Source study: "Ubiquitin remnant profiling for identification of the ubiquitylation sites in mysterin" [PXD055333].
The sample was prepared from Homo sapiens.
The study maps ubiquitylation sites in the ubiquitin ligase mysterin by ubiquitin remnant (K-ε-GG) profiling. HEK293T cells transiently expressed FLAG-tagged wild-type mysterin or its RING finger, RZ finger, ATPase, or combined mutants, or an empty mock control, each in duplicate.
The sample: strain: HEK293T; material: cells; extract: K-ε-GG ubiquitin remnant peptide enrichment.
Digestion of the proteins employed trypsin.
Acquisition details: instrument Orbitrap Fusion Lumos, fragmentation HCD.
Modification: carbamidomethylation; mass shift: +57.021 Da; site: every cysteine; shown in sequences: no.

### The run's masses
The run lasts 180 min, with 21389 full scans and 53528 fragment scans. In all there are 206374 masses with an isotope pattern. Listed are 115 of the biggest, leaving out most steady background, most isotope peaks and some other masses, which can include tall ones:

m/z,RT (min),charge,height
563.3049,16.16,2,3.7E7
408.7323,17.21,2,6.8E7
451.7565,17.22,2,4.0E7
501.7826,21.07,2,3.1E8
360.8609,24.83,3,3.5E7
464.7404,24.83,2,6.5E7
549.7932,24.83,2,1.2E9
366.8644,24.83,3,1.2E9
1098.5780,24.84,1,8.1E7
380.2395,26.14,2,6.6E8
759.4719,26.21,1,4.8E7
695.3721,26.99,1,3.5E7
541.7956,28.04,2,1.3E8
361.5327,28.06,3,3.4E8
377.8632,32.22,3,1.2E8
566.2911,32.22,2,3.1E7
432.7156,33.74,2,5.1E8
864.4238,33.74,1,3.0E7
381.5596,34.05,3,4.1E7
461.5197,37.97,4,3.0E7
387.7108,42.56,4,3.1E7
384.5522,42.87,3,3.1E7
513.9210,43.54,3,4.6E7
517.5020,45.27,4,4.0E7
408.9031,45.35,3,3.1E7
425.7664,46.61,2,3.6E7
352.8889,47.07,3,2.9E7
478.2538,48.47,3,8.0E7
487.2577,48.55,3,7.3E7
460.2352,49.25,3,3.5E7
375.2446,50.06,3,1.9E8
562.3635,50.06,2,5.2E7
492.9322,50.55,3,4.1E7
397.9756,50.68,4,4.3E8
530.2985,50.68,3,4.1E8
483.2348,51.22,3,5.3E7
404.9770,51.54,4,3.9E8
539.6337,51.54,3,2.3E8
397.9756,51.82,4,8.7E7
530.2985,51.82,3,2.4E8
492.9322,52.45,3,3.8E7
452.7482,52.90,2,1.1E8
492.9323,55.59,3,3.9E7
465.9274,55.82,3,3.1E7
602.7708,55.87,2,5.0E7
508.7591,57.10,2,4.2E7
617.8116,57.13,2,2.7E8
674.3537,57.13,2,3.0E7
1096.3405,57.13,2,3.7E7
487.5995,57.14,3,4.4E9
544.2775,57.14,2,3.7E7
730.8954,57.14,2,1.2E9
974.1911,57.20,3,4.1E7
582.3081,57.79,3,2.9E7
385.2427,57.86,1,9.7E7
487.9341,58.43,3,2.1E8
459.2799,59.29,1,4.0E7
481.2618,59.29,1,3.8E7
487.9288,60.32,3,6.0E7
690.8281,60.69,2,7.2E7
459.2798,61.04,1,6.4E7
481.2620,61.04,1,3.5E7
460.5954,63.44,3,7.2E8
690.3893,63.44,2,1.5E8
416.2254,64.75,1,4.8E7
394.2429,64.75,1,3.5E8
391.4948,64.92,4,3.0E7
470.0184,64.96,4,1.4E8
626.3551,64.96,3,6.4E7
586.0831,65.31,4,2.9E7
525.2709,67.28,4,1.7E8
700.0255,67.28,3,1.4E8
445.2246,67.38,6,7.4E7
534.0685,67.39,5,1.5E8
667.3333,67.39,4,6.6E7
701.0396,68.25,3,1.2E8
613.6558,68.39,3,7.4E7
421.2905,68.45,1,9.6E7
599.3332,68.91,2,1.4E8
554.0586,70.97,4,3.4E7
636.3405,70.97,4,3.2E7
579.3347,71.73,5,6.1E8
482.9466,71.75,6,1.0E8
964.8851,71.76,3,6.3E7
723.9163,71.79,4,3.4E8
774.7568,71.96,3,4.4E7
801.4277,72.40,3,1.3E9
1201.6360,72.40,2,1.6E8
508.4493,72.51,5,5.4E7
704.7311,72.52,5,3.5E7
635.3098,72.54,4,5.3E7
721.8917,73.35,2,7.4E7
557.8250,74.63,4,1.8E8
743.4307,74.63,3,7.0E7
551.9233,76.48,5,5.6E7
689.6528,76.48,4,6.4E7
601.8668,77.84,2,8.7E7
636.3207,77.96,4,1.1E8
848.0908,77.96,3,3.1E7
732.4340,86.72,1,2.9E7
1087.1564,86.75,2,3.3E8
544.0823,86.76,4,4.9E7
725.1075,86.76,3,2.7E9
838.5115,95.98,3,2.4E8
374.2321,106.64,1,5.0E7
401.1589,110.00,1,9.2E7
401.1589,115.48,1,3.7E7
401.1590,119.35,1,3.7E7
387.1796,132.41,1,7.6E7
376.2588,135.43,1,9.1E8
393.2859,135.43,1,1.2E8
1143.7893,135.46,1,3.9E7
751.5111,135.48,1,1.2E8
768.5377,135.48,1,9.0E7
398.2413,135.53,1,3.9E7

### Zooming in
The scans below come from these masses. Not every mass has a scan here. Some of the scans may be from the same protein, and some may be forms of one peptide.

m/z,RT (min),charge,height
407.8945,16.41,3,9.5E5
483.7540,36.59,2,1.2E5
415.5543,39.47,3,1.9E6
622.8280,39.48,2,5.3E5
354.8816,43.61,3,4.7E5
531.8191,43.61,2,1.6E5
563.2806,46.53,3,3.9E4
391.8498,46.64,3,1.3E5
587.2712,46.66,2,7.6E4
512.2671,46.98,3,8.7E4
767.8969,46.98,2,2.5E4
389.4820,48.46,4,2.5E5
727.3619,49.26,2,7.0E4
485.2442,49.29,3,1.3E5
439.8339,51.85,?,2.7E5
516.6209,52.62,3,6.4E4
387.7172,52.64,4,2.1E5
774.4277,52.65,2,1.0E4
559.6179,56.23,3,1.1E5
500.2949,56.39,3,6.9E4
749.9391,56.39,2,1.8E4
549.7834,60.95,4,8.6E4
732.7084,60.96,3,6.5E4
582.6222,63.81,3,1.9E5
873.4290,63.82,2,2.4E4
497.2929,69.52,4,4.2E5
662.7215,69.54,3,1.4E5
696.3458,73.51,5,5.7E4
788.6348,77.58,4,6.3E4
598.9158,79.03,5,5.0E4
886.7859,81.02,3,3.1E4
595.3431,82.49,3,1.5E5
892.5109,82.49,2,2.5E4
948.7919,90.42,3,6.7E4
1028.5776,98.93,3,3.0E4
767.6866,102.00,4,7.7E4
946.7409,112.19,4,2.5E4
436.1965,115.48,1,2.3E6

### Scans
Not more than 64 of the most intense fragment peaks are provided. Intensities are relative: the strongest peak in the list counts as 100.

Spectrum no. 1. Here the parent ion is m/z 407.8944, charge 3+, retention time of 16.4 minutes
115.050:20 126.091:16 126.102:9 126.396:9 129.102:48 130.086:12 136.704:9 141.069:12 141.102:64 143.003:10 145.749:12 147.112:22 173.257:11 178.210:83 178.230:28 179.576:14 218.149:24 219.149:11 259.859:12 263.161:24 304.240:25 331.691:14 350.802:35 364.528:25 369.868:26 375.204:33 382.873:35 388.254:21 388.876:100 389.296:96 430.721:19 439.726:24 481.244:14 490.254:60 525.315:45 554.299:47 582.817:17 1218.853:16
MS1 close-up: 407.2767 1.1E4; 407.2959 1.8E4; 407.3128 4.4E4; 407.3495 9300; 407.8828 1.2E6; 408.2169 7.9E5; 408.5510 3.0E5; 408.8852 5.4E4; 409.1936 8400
Candidate: none found

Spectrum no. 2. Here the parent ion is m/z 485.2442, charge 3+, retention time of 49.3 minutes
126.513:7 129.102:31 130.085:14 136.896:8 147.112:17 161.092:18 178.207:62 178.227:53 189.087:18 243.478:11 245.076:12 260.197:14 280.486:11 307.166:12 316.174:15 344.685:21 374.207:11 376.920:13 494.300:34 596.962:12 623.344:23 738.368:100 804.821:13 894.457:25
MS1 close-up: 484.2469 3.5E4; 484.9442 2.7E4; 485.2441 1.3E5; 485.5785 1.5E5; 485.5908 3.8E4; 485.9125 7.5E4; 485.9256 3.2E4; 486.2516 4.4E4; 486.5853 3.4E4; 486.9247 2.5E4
Candidate: TSK[GG]EGVDESFIK
Certainty: very high, 99%
Protein: HEAT repeat-containing protein 1 (HEATR1, Q9H583)
Annotated peaks: y6 = 738.368; y4 = 494.300; y1-H2O = 129.102; y8 = 894.457; y5 = 623.344; b2 = 189.087; a2 = 161.092; y1 = 147.112; y2 = 260.197; y1-NH3 = 130.085; int DE = 245.076

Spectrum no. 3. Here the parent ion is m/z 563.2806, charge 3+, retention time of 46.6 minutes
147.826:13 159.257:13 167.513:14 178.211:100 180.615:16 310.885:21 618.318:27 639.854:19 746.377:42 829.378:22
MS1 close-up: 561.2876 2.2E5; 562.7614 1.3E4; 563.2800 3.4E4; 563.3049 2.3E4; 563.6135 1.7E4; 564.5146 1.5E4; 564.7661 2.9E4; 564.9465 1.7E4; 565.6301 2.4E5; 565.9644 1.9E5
Candidate: AK[GG]EEQELQDIQSR
Certainty: high, 90%
Protein: Isoform 4 of Neuronal membrane glycoprotein M6-b (GPM6B, Q13491-4)
Annotated peaks: y6 = 746.377; y5 = 618.318; b6 = 829.378

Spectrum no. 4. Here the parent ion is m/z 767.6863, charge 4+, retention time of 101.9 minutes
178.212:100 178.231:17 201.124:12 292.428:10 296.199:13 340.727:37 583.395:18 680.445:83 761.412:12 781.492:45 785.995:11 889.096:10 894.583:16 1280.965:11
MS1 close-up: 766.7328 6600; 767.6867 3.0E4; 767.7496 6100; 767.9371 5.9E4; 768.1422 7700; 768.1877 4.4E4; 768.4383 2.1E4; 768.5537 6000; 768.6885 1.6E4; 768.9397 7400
Candidate: VTLATLK[GG]MSVQPTVSLGGFEITPPVVLR
Certainty: low, 60%
Protein: Nucleophosmin (NPM1, P06748), if the peptide is right
Annotated peaks: y6 = 680.445; y7 = 781.492; y6²⁺ = 340.727; y5 = 583.395; y8 = 894.583; b3-H2O = 296.199; b2 = 201.124

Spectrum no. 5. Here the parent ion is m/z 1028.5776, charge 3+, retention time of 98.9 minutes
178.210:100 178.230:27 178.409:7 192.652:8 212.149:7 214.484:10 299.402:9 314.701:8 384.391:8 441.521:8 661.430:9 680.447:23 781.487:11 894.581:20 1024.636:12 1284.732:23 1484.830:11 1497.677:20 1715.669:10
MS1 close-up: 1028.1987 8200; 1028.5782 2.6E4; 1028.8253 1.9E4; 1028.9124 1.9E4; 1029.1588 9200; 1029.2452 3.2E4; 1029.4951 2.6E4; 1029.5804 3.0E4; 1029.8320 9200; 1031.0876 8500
Candidate: VTLATLK[GG]M[Oxidation]SVQPTVSLGGFEITPPVVLR
Certainty: low, 60%
Protein: Nucleophosmin (NPM1, P06748), if the peptide is right
Annotated peaks: y12 = 1284.732; y6 = 680.447; y8 = 894.581; y14 = 1484.830; y7 = 781.487

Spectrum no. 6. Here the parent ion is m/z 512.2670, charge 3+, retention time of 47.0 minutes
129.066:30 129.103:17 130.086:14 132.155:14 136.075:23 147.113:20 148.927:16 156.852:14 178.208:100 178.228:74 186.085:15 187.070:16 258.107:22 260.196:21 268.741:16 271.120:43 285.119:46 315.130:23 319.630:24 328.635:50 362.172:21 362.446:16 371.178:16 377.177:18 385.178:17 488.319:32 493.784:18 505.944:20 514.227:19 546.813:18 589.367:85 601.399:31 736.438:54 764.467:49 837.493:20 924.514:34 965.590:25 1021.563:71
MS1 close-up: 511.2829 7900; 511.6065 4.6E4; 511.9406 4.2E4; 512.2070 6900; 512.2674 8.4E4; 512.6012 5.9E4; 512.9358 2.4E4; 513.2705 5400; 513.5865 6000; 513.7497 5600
Candidate: AGEGQAPSTFSK[GG]LK
Certainty: very high, 99%
Protein: Lysine-specific demethylase 4B (KDM4B, O94953)
Annotated peaks: y4 = 589.367; y8 = 1021.563; y5 = 736.438; y7 = 924.514; b2 = 129.066; b4 = 315.130; b3 = 258.107; y2 = 260.196; y6 = 837.493; y1 = 147.113; b6 = 514.227; y9²⁺ = 546.813; y1-H2O = 129.103; y1-NH3 = 130.086

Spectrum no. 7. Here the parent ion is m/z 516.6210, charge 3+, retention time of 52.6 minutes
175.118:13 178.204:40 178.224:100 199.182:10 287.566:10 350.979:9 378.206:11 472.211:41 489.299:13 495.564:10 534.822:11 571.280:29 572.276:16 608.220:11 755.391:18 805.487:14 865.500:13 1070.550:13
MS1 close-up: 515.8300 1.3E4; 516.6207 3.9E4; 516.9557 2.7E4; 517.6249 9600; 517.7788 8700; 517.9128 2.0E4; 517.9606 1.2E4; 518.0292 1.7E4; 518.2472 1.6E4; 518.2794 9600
Candidate: KLHVSVEALVCHR
Certainty: high, 90%
Protein: Sorting nexin-2 (SNX2, O60749)
Annotated peaks: y3 = 472.211; y4 = 571.280; y6 = 755.391; y9 = 1070.550; y1 = 175.118; b9²⁺ = 489.299; y6²⁺ = 378.206

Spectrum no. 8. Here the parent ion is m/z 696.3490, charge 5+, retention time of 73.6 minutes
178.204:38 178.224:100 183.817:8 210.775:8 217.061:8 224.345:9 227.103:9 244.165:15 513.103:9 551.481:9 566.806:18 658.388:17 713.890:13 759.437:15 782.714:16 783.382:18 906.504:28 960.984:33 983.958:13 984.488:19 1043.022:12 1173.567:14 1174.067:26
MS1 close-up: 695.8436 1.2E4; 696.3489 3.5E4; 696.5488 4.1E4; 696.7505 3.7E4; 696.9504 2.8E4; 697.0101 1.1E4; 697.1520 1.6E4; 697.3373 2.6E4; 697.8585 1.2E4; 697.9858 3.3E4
Candidate: EIHPPFKPATGRPEDTFYFDPEFTAK[GG]TPK
Certainty: low, 60%
Protein: Ribosomal protein S6 kinase alpha-3 (RPS6KA3, P51812), if the peptide is right
Annotated peaks: b17²⁺ = 960.984; y7 = 906.504; b20²⁺ isotope = 1174.067; y9²⁺ = 566.806; y5 = 658.388; b20³⁺ = 782.714; y6 = 759.437; y2 = 244.165; b20²⁺ = 1173.567

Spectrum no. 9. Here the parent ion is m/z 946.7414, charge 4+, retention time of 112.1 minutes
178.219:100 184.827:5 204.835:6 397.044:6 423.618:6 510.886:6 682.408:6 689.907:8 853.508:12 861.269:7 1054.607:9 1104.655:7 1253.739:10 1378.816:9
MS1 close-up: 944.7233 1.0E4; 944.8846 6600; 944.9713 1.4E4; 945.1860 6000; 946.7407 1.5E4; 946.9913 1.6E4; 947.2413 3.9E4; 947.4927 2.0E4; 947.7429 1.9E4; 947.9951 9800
Candidate: DDDFLGGAECSLGQIVSSQVLTLPLMLK[GG]PGKPAGR
Certainty: low, 50%
Alternatives: DDDFLGGAECSLGQIVSSQVLTLPLMLKPGK[GG]PAGR - very low, 10%
Protein: Copine-1 (CPNE1, Q99829), if the peptide is right
Annotated peaks for the first candidate: y15²⁺ = 853.508; y12 = 1378.816; y12²⁺ = 689.907; y7 = 682.408

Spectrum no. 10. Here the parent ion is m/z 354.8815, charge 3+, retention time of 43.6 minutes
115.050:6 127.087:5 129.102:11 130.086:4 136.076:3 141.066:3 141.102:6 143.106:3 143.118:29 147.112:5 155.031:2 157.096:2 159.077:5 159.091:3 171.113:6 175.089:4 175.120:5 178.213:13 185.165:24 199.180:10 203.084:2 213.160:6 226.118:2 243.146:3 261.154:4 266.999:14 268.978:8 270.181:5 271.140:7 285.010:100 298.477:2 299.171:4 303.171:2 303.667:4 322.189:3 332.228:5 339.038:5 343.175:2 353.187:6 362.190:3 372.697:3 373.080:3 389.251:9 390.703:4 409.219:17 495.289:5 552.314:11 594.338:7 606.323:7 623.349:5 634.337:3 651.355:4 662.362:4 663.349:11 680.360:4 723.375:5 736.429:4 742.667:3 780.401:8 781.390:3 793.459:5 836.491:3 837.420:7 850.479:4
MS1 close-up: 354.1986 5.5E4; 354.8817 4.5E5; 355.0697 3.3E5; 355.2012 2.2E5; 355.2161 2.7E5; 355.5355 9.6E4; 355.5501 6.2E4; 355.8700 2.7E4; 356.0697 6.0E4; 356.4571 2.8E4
Candidate: IVGLQYK[GG]K
Certainty: very high, 99%
Protein: DNA topoisomerase 2-alpha (TOP2A, P11388) (or a close relative)
Annotated peaks: a2 = 185.165; y4-NH3 = 663.349; y3 = 552.314; y1-H2O = 129.102; y2 = 389.251; b2 = 213.160; b3 = 270.181; y5 = 793.459; y1 = 147.112; y1-NH3 = 130.086; y4-H2O = 662.362; y6 = 850.479; Y immonium = 136.076

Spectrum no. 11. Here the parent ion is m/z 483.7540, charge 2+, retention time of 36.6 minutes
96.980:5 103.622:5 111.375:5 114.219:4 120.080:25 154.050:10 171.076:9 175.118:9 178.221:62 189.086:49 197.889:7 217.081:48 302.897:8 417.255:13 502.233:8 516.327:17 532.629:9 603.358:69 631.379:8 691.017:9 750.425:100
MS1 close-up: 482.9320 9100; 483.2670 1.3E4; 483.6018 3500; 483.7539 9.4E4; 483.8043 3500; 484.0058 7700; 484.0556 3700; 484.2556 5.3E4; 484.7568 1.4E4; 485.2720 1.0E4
Candidate: SEFSVK[GG]R
Certainty: very high, 99%
Protein: Sorting nexin-2 (SNX2, O60749)
Annotated peaks: y5 = 750.425; y4 = 603.358; a2 = 189.086; b2 = 217.081; F immonium = 120.080; y3 = 516.327; y2 = 417.255; y1 = 175.118

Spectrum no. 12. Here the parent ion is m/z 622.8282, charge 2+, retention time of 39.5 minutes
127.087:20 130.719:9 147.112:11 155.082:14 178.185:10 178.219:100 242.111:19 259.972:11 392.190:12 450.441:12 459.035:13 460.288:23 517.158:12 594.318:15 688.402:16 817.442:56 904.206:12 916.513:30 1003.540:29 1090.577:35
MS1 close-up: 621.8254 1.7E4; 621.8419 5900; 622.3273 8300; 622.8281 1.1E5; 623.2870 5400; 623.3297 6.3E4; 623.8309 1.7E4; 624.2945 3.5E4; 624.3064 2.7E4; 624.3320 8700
Candidate: GPSSVEDIK[GG]AK
Certainty: high, 90%
Alternatives: GPSSVEDIKAK[GG] - very low, 5%
Protein: Nucleophosmin (NPM1, P06748)
Annotated peaks for the first candidate: y6 = 817.442; y9 = 1090.577; y7 = 916.513; y8 = 1003.540; y3 = 460.288; a2 = 127.087; b3 = 242.111; y5 = 688.402; y10²⁺ = 594.318; b2 = 155.082; y1 = 147.112

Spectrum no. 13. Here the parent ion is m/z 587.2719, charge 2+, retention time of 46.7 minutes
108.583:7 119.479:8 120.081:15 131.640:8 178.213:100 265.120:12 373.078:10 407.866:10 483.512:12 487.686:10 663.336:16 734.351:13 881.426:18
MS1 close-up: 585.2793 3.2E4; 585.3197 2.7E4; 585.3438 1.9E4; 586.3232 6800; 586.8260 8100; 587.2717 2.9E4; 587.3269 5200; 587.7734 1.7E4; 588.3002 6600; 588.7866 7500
Candidate: EYFADMK[GG]R
Certainty: high, 90%
Protein: DNA topoisomerase 2-alpha (TOP2A, P11388)
Annotated peaks: y6 = 881.426; y4 = 663.336; F immonium = 120.081; y5 = 734.351; a2 = 265.120

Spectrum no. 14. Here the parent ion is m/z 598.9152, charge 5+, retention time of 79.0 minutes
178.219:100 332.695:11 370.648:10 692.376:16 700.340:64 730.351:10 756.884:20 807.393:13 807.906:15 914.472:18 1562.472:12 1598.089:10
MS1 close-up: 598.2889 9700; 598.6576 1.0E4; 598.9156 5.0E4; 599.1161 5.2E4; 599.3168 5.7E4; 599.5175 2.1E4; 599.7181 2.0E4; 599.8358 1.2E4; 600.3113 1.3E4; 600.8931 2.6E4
Candidate: GIDIHGVPYVINVTLPDEK[GG]QNYVHR
Certainty: low, 60%
Protein: ATP-dependent RNA helicase DDX1 (DDX1, Q92499), if the peptide is right
Annotated peaks: y10²⁺ = 700.340; y11²⁺ = 756.884; b7 = 692.376; y12²⁺ = 807.393

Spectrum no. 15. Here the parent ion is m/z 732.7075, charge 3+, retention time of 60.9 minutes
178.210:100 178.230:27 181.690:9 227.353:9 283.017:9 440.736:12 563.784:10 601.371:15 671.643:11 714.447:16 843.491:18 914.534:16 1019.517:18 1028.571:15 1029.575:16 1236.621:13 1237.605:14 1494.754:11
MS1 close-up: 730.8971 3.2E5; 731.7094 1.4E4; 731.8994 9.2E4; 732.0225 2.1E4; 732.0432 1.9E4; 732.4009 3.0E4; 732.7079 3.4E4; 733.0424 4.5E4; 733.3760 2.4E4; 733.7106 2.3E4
Candidate: EASHK[GG]QIMENAEINNIIK
Certainty: high, 90%
Protein: DNA topoisomerase 2-alpha (TOP2A, P11388) (or a close relative)
Annotated peaks: y7 = 843.491; y8 = 914.534; y6 = 714.447; y9 isotope = 1029.575; y9 = 1028.571; y5 = 601.371

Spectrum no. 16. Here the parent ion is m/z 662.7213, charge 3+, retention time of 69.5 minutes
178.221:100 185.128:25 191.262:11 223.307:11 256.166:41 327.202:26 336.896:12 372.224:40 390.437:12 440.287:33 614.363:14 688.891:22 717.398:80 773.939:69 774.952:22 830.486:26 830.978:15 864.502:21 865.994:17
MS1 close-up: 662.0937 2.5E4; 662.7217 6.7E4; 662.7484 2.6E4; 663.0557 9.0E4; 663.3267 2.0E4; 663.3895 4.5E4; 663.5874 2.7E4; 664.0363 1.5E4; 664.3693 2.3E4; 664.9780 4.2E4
Candidate: LAAAILGGVDQIHIK[GG]PGAK
Certainty: very high, 99%
Protein: rRNA 2'-O-methyltransferase fibrillarin (FBL, P22087)
Annotated peaks: y13²⁺ = 717.398; y14²⁺ = 773.939; b3 = 256.166; y4 = 372.224; b5 = 440.287; b4 = 327.202; y15²⁺ = 830.486; b2 = 185.128; y12²⁺ = 688.891; y7 = 864.502; y16²⁺ = 865.994; y5 = 614.363

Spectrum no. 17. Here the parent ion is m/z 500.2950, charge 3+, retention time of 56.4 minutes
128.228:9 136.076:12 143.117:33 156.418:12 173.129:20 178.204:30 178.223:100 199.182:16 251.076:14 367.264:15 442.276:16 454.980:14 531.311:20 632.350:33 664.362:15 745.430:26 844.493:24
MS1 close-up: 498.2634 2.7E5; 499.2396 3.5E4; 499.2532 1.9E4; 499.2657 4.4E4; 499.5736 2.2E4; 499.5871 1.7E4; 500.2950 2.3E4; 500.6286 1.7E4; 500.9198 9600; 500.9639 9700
Candidate: AVSLGQVVITK[GG]NR
Certainty: high, 90%
Protein: Lysine-specific demethylase 4B (KDM4B, O94953)
Annotated peaks: y4 = 632.350; a2 = 143.117; y5 = 745.430; y6 = 844.493

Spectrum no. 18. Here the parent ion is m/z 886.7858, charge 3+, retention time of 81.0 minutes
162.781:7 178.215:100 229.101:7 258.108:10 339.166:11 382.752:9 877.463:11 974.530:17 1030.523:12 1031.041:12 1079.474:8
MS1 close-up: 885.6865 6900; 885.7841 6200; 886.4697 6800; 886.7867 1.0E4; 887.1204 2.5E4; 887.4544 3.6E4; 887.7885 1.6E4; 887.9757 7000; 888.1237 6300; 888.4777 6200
Candidate: EQVLEPMLNGTEK[GG]TPPLITDYR
Certainty: low, 60%
Protein: DNA topoisomerase 2-alpha (TOP2A, P11388), if the peptide is right
Annotated peaks: y8 = 974.530; y17²⁺ = 1030.523; y7 = 877.463; b3-H2O = 339.166; b2 = 258.108

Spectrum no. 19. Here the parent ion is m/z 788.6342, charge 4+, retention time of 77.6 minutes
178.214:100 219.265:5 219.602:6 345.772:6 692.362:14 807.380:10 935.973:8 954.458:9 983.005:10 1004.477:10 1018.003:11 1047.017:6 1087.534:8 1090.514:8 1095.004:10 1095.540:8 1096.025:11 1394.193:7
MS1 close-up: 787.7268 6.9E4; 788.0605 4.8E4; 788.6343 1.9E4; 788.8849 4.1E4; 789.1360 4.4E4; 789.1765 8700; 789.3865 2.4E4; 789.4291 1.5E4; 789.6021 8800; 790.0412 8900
Candidate: EIHPPFK[GG]PATGRPEDTFYFDPEFTAK
Certainty: low, 60%
Protein: Ribosomal protein S6 kinase alpha-3 (RPS6KA3, P51812), if the peptide is right
Annotated peaks: y6 = 692.362; b17²⁺ = 1018.003; y7 = 807.380; y19²⁺ = 1095.004; y8 = 954.458; b16-NH3²⁺ = 935.973; b18-H2O²⁺ = 1090.514

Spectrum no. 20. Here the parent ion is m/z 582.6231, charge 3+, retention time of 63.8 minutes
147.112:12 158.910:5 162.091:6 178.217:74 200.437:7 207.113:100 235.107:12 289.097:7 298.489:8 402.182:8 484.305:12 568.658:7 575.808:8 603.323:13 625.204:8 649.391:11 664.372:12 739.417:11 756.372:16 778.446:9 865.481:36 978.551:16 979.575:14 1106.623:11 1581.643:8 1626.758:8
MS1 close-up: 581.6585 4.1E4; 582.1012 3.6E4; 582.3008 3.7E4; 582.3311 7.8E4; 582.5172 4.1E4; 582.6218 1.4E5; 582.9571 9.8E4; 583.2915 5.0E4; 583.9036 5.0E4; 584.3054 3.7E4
Candidate: SFGSTCQLSEK[GG]FIK
Certainty: very high, 98%
Protein: DNA topoisomerase 2-alpha (TOP2A, P11388)
Annotated peaks: a2 = 207.113; y6 = 865.481; y7 = 978.551; y12²⁺ = 756.372; b2 = 235.107; y1 = 147.112; y4 = 649.391; y8 = 1106.623; y5 = 778.446; int CQL = 402.182; int CQ = 289.097

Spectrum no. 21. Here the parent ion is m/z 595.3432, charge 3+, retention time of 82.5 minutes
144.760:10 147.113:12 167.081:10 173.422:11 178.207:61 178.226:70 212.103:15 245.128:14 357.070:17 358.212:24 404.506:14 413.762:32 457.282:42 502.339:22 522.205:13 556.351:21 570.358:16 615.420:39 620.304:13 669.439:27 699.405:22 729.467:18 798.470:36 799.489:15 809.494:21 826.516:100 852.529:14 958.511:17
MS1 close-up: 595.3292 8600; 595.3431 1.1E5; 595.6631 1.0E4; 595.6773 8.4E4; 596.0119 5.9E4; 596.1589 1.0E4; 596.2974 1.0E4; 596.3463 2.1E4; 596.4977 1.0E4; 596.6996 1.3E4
Candidate: VPFLVLECPNLK[GG]LK
Certainty: very high, 98%
Protein: Oligosaccharyltransferase complex subunit OSTC (OSTC, Q9NRP0)
Annotated peaks: y6 = 826.516; b4 = 457.282; y4 = 615.420; b7 = 798.470; y6²⁺ = 413.762; b6 = 669.439; int PFL = 358.212; int PFLVLE = 699.405; y3 = 502.339; y6-NH3 = 809.494; b5 = 556.351; y5 = 729.467; b8 = 958.511; int PN = 212.103; int PF = 245.128; y1 = 147.113

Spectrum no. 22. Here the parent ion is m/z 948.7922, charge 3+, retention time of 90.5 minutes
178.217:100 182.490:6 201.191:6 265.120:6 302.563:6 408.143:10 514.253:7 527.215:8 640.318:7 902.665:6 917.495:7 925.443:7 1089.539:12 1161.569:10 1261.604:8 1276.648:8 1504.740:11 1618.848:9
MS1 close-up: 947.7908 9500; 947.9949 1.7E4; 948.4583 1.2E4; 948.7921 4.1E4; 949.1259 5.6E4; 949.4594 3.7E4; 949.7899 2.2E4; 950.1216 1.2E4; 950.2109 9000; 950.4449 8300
Candidate: YEDFLSCAQLLTK[GG]DEGEGTLELAK
Certainty: low, 60%
Protein: Rho GTPase-activating protein 22 (ARHGAP22, Q7Z5H3), if the peptide is right
Annotated peaks: y13 = 1504.740; b3 = 408.143; y11 = 1161.569; y22²⁺ = 1276.648; y9 = 917.495; a2 = 265.120

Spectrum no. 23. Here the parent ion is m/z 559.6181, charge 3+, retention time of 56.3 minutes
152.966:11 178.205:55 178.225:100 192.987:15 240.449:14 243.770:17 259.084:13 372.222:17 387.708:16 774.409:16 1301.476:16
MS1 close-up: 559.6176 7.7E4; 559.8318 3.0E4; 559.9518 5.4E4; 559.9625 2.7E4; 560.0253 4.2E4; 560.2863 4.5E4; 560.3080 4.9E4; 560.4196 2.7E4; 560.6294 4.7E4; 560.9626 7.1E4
Candidate: K[GG]VEGNFNPFASPQK
Certainty: low, 60%
Protein: Protein ILRUN (ILRUN, Q9H6K1), if the peptide is right
Annotated peaks: y3 = 372.222; y7²⁺ = 387.708; y7 = 774.409

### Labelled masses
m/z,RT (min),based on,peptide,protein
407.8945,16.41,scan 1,unknown,-
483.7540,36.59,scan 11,SEFSVK[GG]R,SNX2
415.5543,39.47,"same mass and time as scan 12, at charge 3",GPSSVEDIK[GG]AK (site uncertain),NPM1
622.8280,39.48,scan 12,GPSSVEDIK[GG]AK (site uncertain),NPM1
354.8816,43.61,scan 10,IVGLQYK[GG]K,TOP2A (or a close relative)
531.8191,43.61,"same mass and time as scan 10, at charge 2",IVGLQYK[GG]K,TOP2A (or a close relative)
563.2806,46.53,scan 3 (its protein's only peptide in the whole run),AK[GG]EEQELQDIQSR,GPM6B (rests on one peptide)
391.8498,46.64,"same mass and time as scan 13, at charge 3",EYFADMK[GG]R,TOP2A
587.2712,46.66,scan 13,EYFADMK[GG]R,TOP2A
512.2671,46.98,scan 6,AGEGQAPSTFSK[GG]LK,KDM4B
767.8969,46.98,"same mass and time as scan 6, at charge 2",AGEGQAPSTFSK[GG]LK,KDM4B
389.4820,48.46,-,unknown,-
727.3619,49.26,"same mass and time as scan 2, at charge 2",TSK[GG]EGVDESFIK,HEATR1
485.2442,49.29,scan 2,TSK[GG]EGVDESFIK,HEATR1
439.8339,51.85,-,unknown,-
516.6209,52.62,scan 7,KLHVSVEALVCHR,SNX2
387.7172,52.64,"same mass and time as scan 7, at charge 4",KLHVSVEALVCHR,SNX2
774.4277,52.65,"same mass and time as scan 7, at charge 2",KLHVSVEALVCHR,SNX2
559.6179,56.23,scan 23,K[GG]VEGNFNPFASPQK (uncertain),"ILRUN, if the peptide is right"
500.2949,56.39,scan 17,AVSLGQVVITK[GG]NR,KDM4B
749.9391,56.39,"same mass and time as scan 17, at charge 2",AVSLGQVVITK[GG]NR,KDM4B
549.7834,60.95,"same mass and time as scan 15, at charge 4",EASHK[GG]QIMENAEINNIIK,TOP2A (or a close relative)
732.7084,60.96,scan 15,EASHK[GG]QIMENAEINNIIK,TOP2A (or a close relative)
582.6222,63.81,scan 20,SFGSTCQLSEK[GG]FIK,TOP2A
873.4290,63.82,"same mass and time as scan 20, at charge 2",SFGSTCQLSEK[GG]FIK,TOP2A
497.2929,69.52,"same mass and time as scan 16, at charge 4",LAAAILGGVDQIHIK[GG]PGAK,FBL
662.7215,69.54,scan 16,LAAAILGGVDQIHIK[GG]PGAK,FBL
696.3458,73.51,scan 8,EIHPPFKPATGRPEDTFYFDPEFTAK[GG]TPK (uncertain),"RPS6KA3, if the peptide is right"
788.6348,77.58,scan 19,EIHPPFK[GG]PATGRPEDTFYFDPEFTAK (uncertain),"RPS6KA3, if the peptide is right"
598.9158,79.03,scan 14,GIDIHGVPYVINVTLPDEK[GG]QNYVHR (uncertain),"DDX1, if the peptide is right"
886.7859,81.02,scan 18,EQVLEPMLNGTEK[GG]TPPLITDYR (uncertain),"TOP2A, if the peptide is right"
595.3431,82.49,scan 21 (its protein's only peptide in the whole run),VPFLVLECPNLK[GG]LK,OSTC (rests on one peptide)
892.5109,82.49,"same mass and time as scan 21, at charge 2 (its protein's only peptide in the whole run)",VPFLVLECPNLK[GG]LK,OSTC (rests on one peptide)
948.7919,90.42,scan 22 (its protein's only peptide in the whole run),YEDFLSCAQLLTK[GG]DEGEGTLELAK (uncertain),"ARHGAP22, if the peptide is right (rests on one peptide)"
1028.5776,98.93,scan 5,VTLATLK[GG]M[Oxidation]SVQPTVSLGGFEITPPVVLR (uncertain),"NPM1, if the peptide is right"
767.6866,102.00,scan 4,VTLATLK[GG]MSVQPTVSLGGFEITPPVVLR (uncertain),"NPM1, if the peptide is right"
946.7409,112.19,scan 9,DDDFLGGAECSLGQIVSSQVLTLPLMLK[GG]PGKPAGR (uncertain),"CPNE1, if the peptide is right"
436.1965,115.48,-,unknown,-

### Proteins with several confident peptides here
- Scans 6 and 17: 2 peptides of Lysine-specific demethylase 4B (KDM4B, O94953). These scans cover residues 591-604 and 918-930 of its 1096 residues.
- Scans 7 and 11: 2 peptides of Sorting nexin-2 (SNX2, O60749). These scans cover residues 176-182 and 322-334 of its 519 residues.
- Scans 10, 13, 15 and 20: 4 peptides of DNA topoisomerase 2-alpha (TOP2A, P11388). These scans cover residues 387-400, 495-520 and 626-633 of its 1531 residues. 2 of the peptides could also come from a close relative. Scan 18 may belong here too.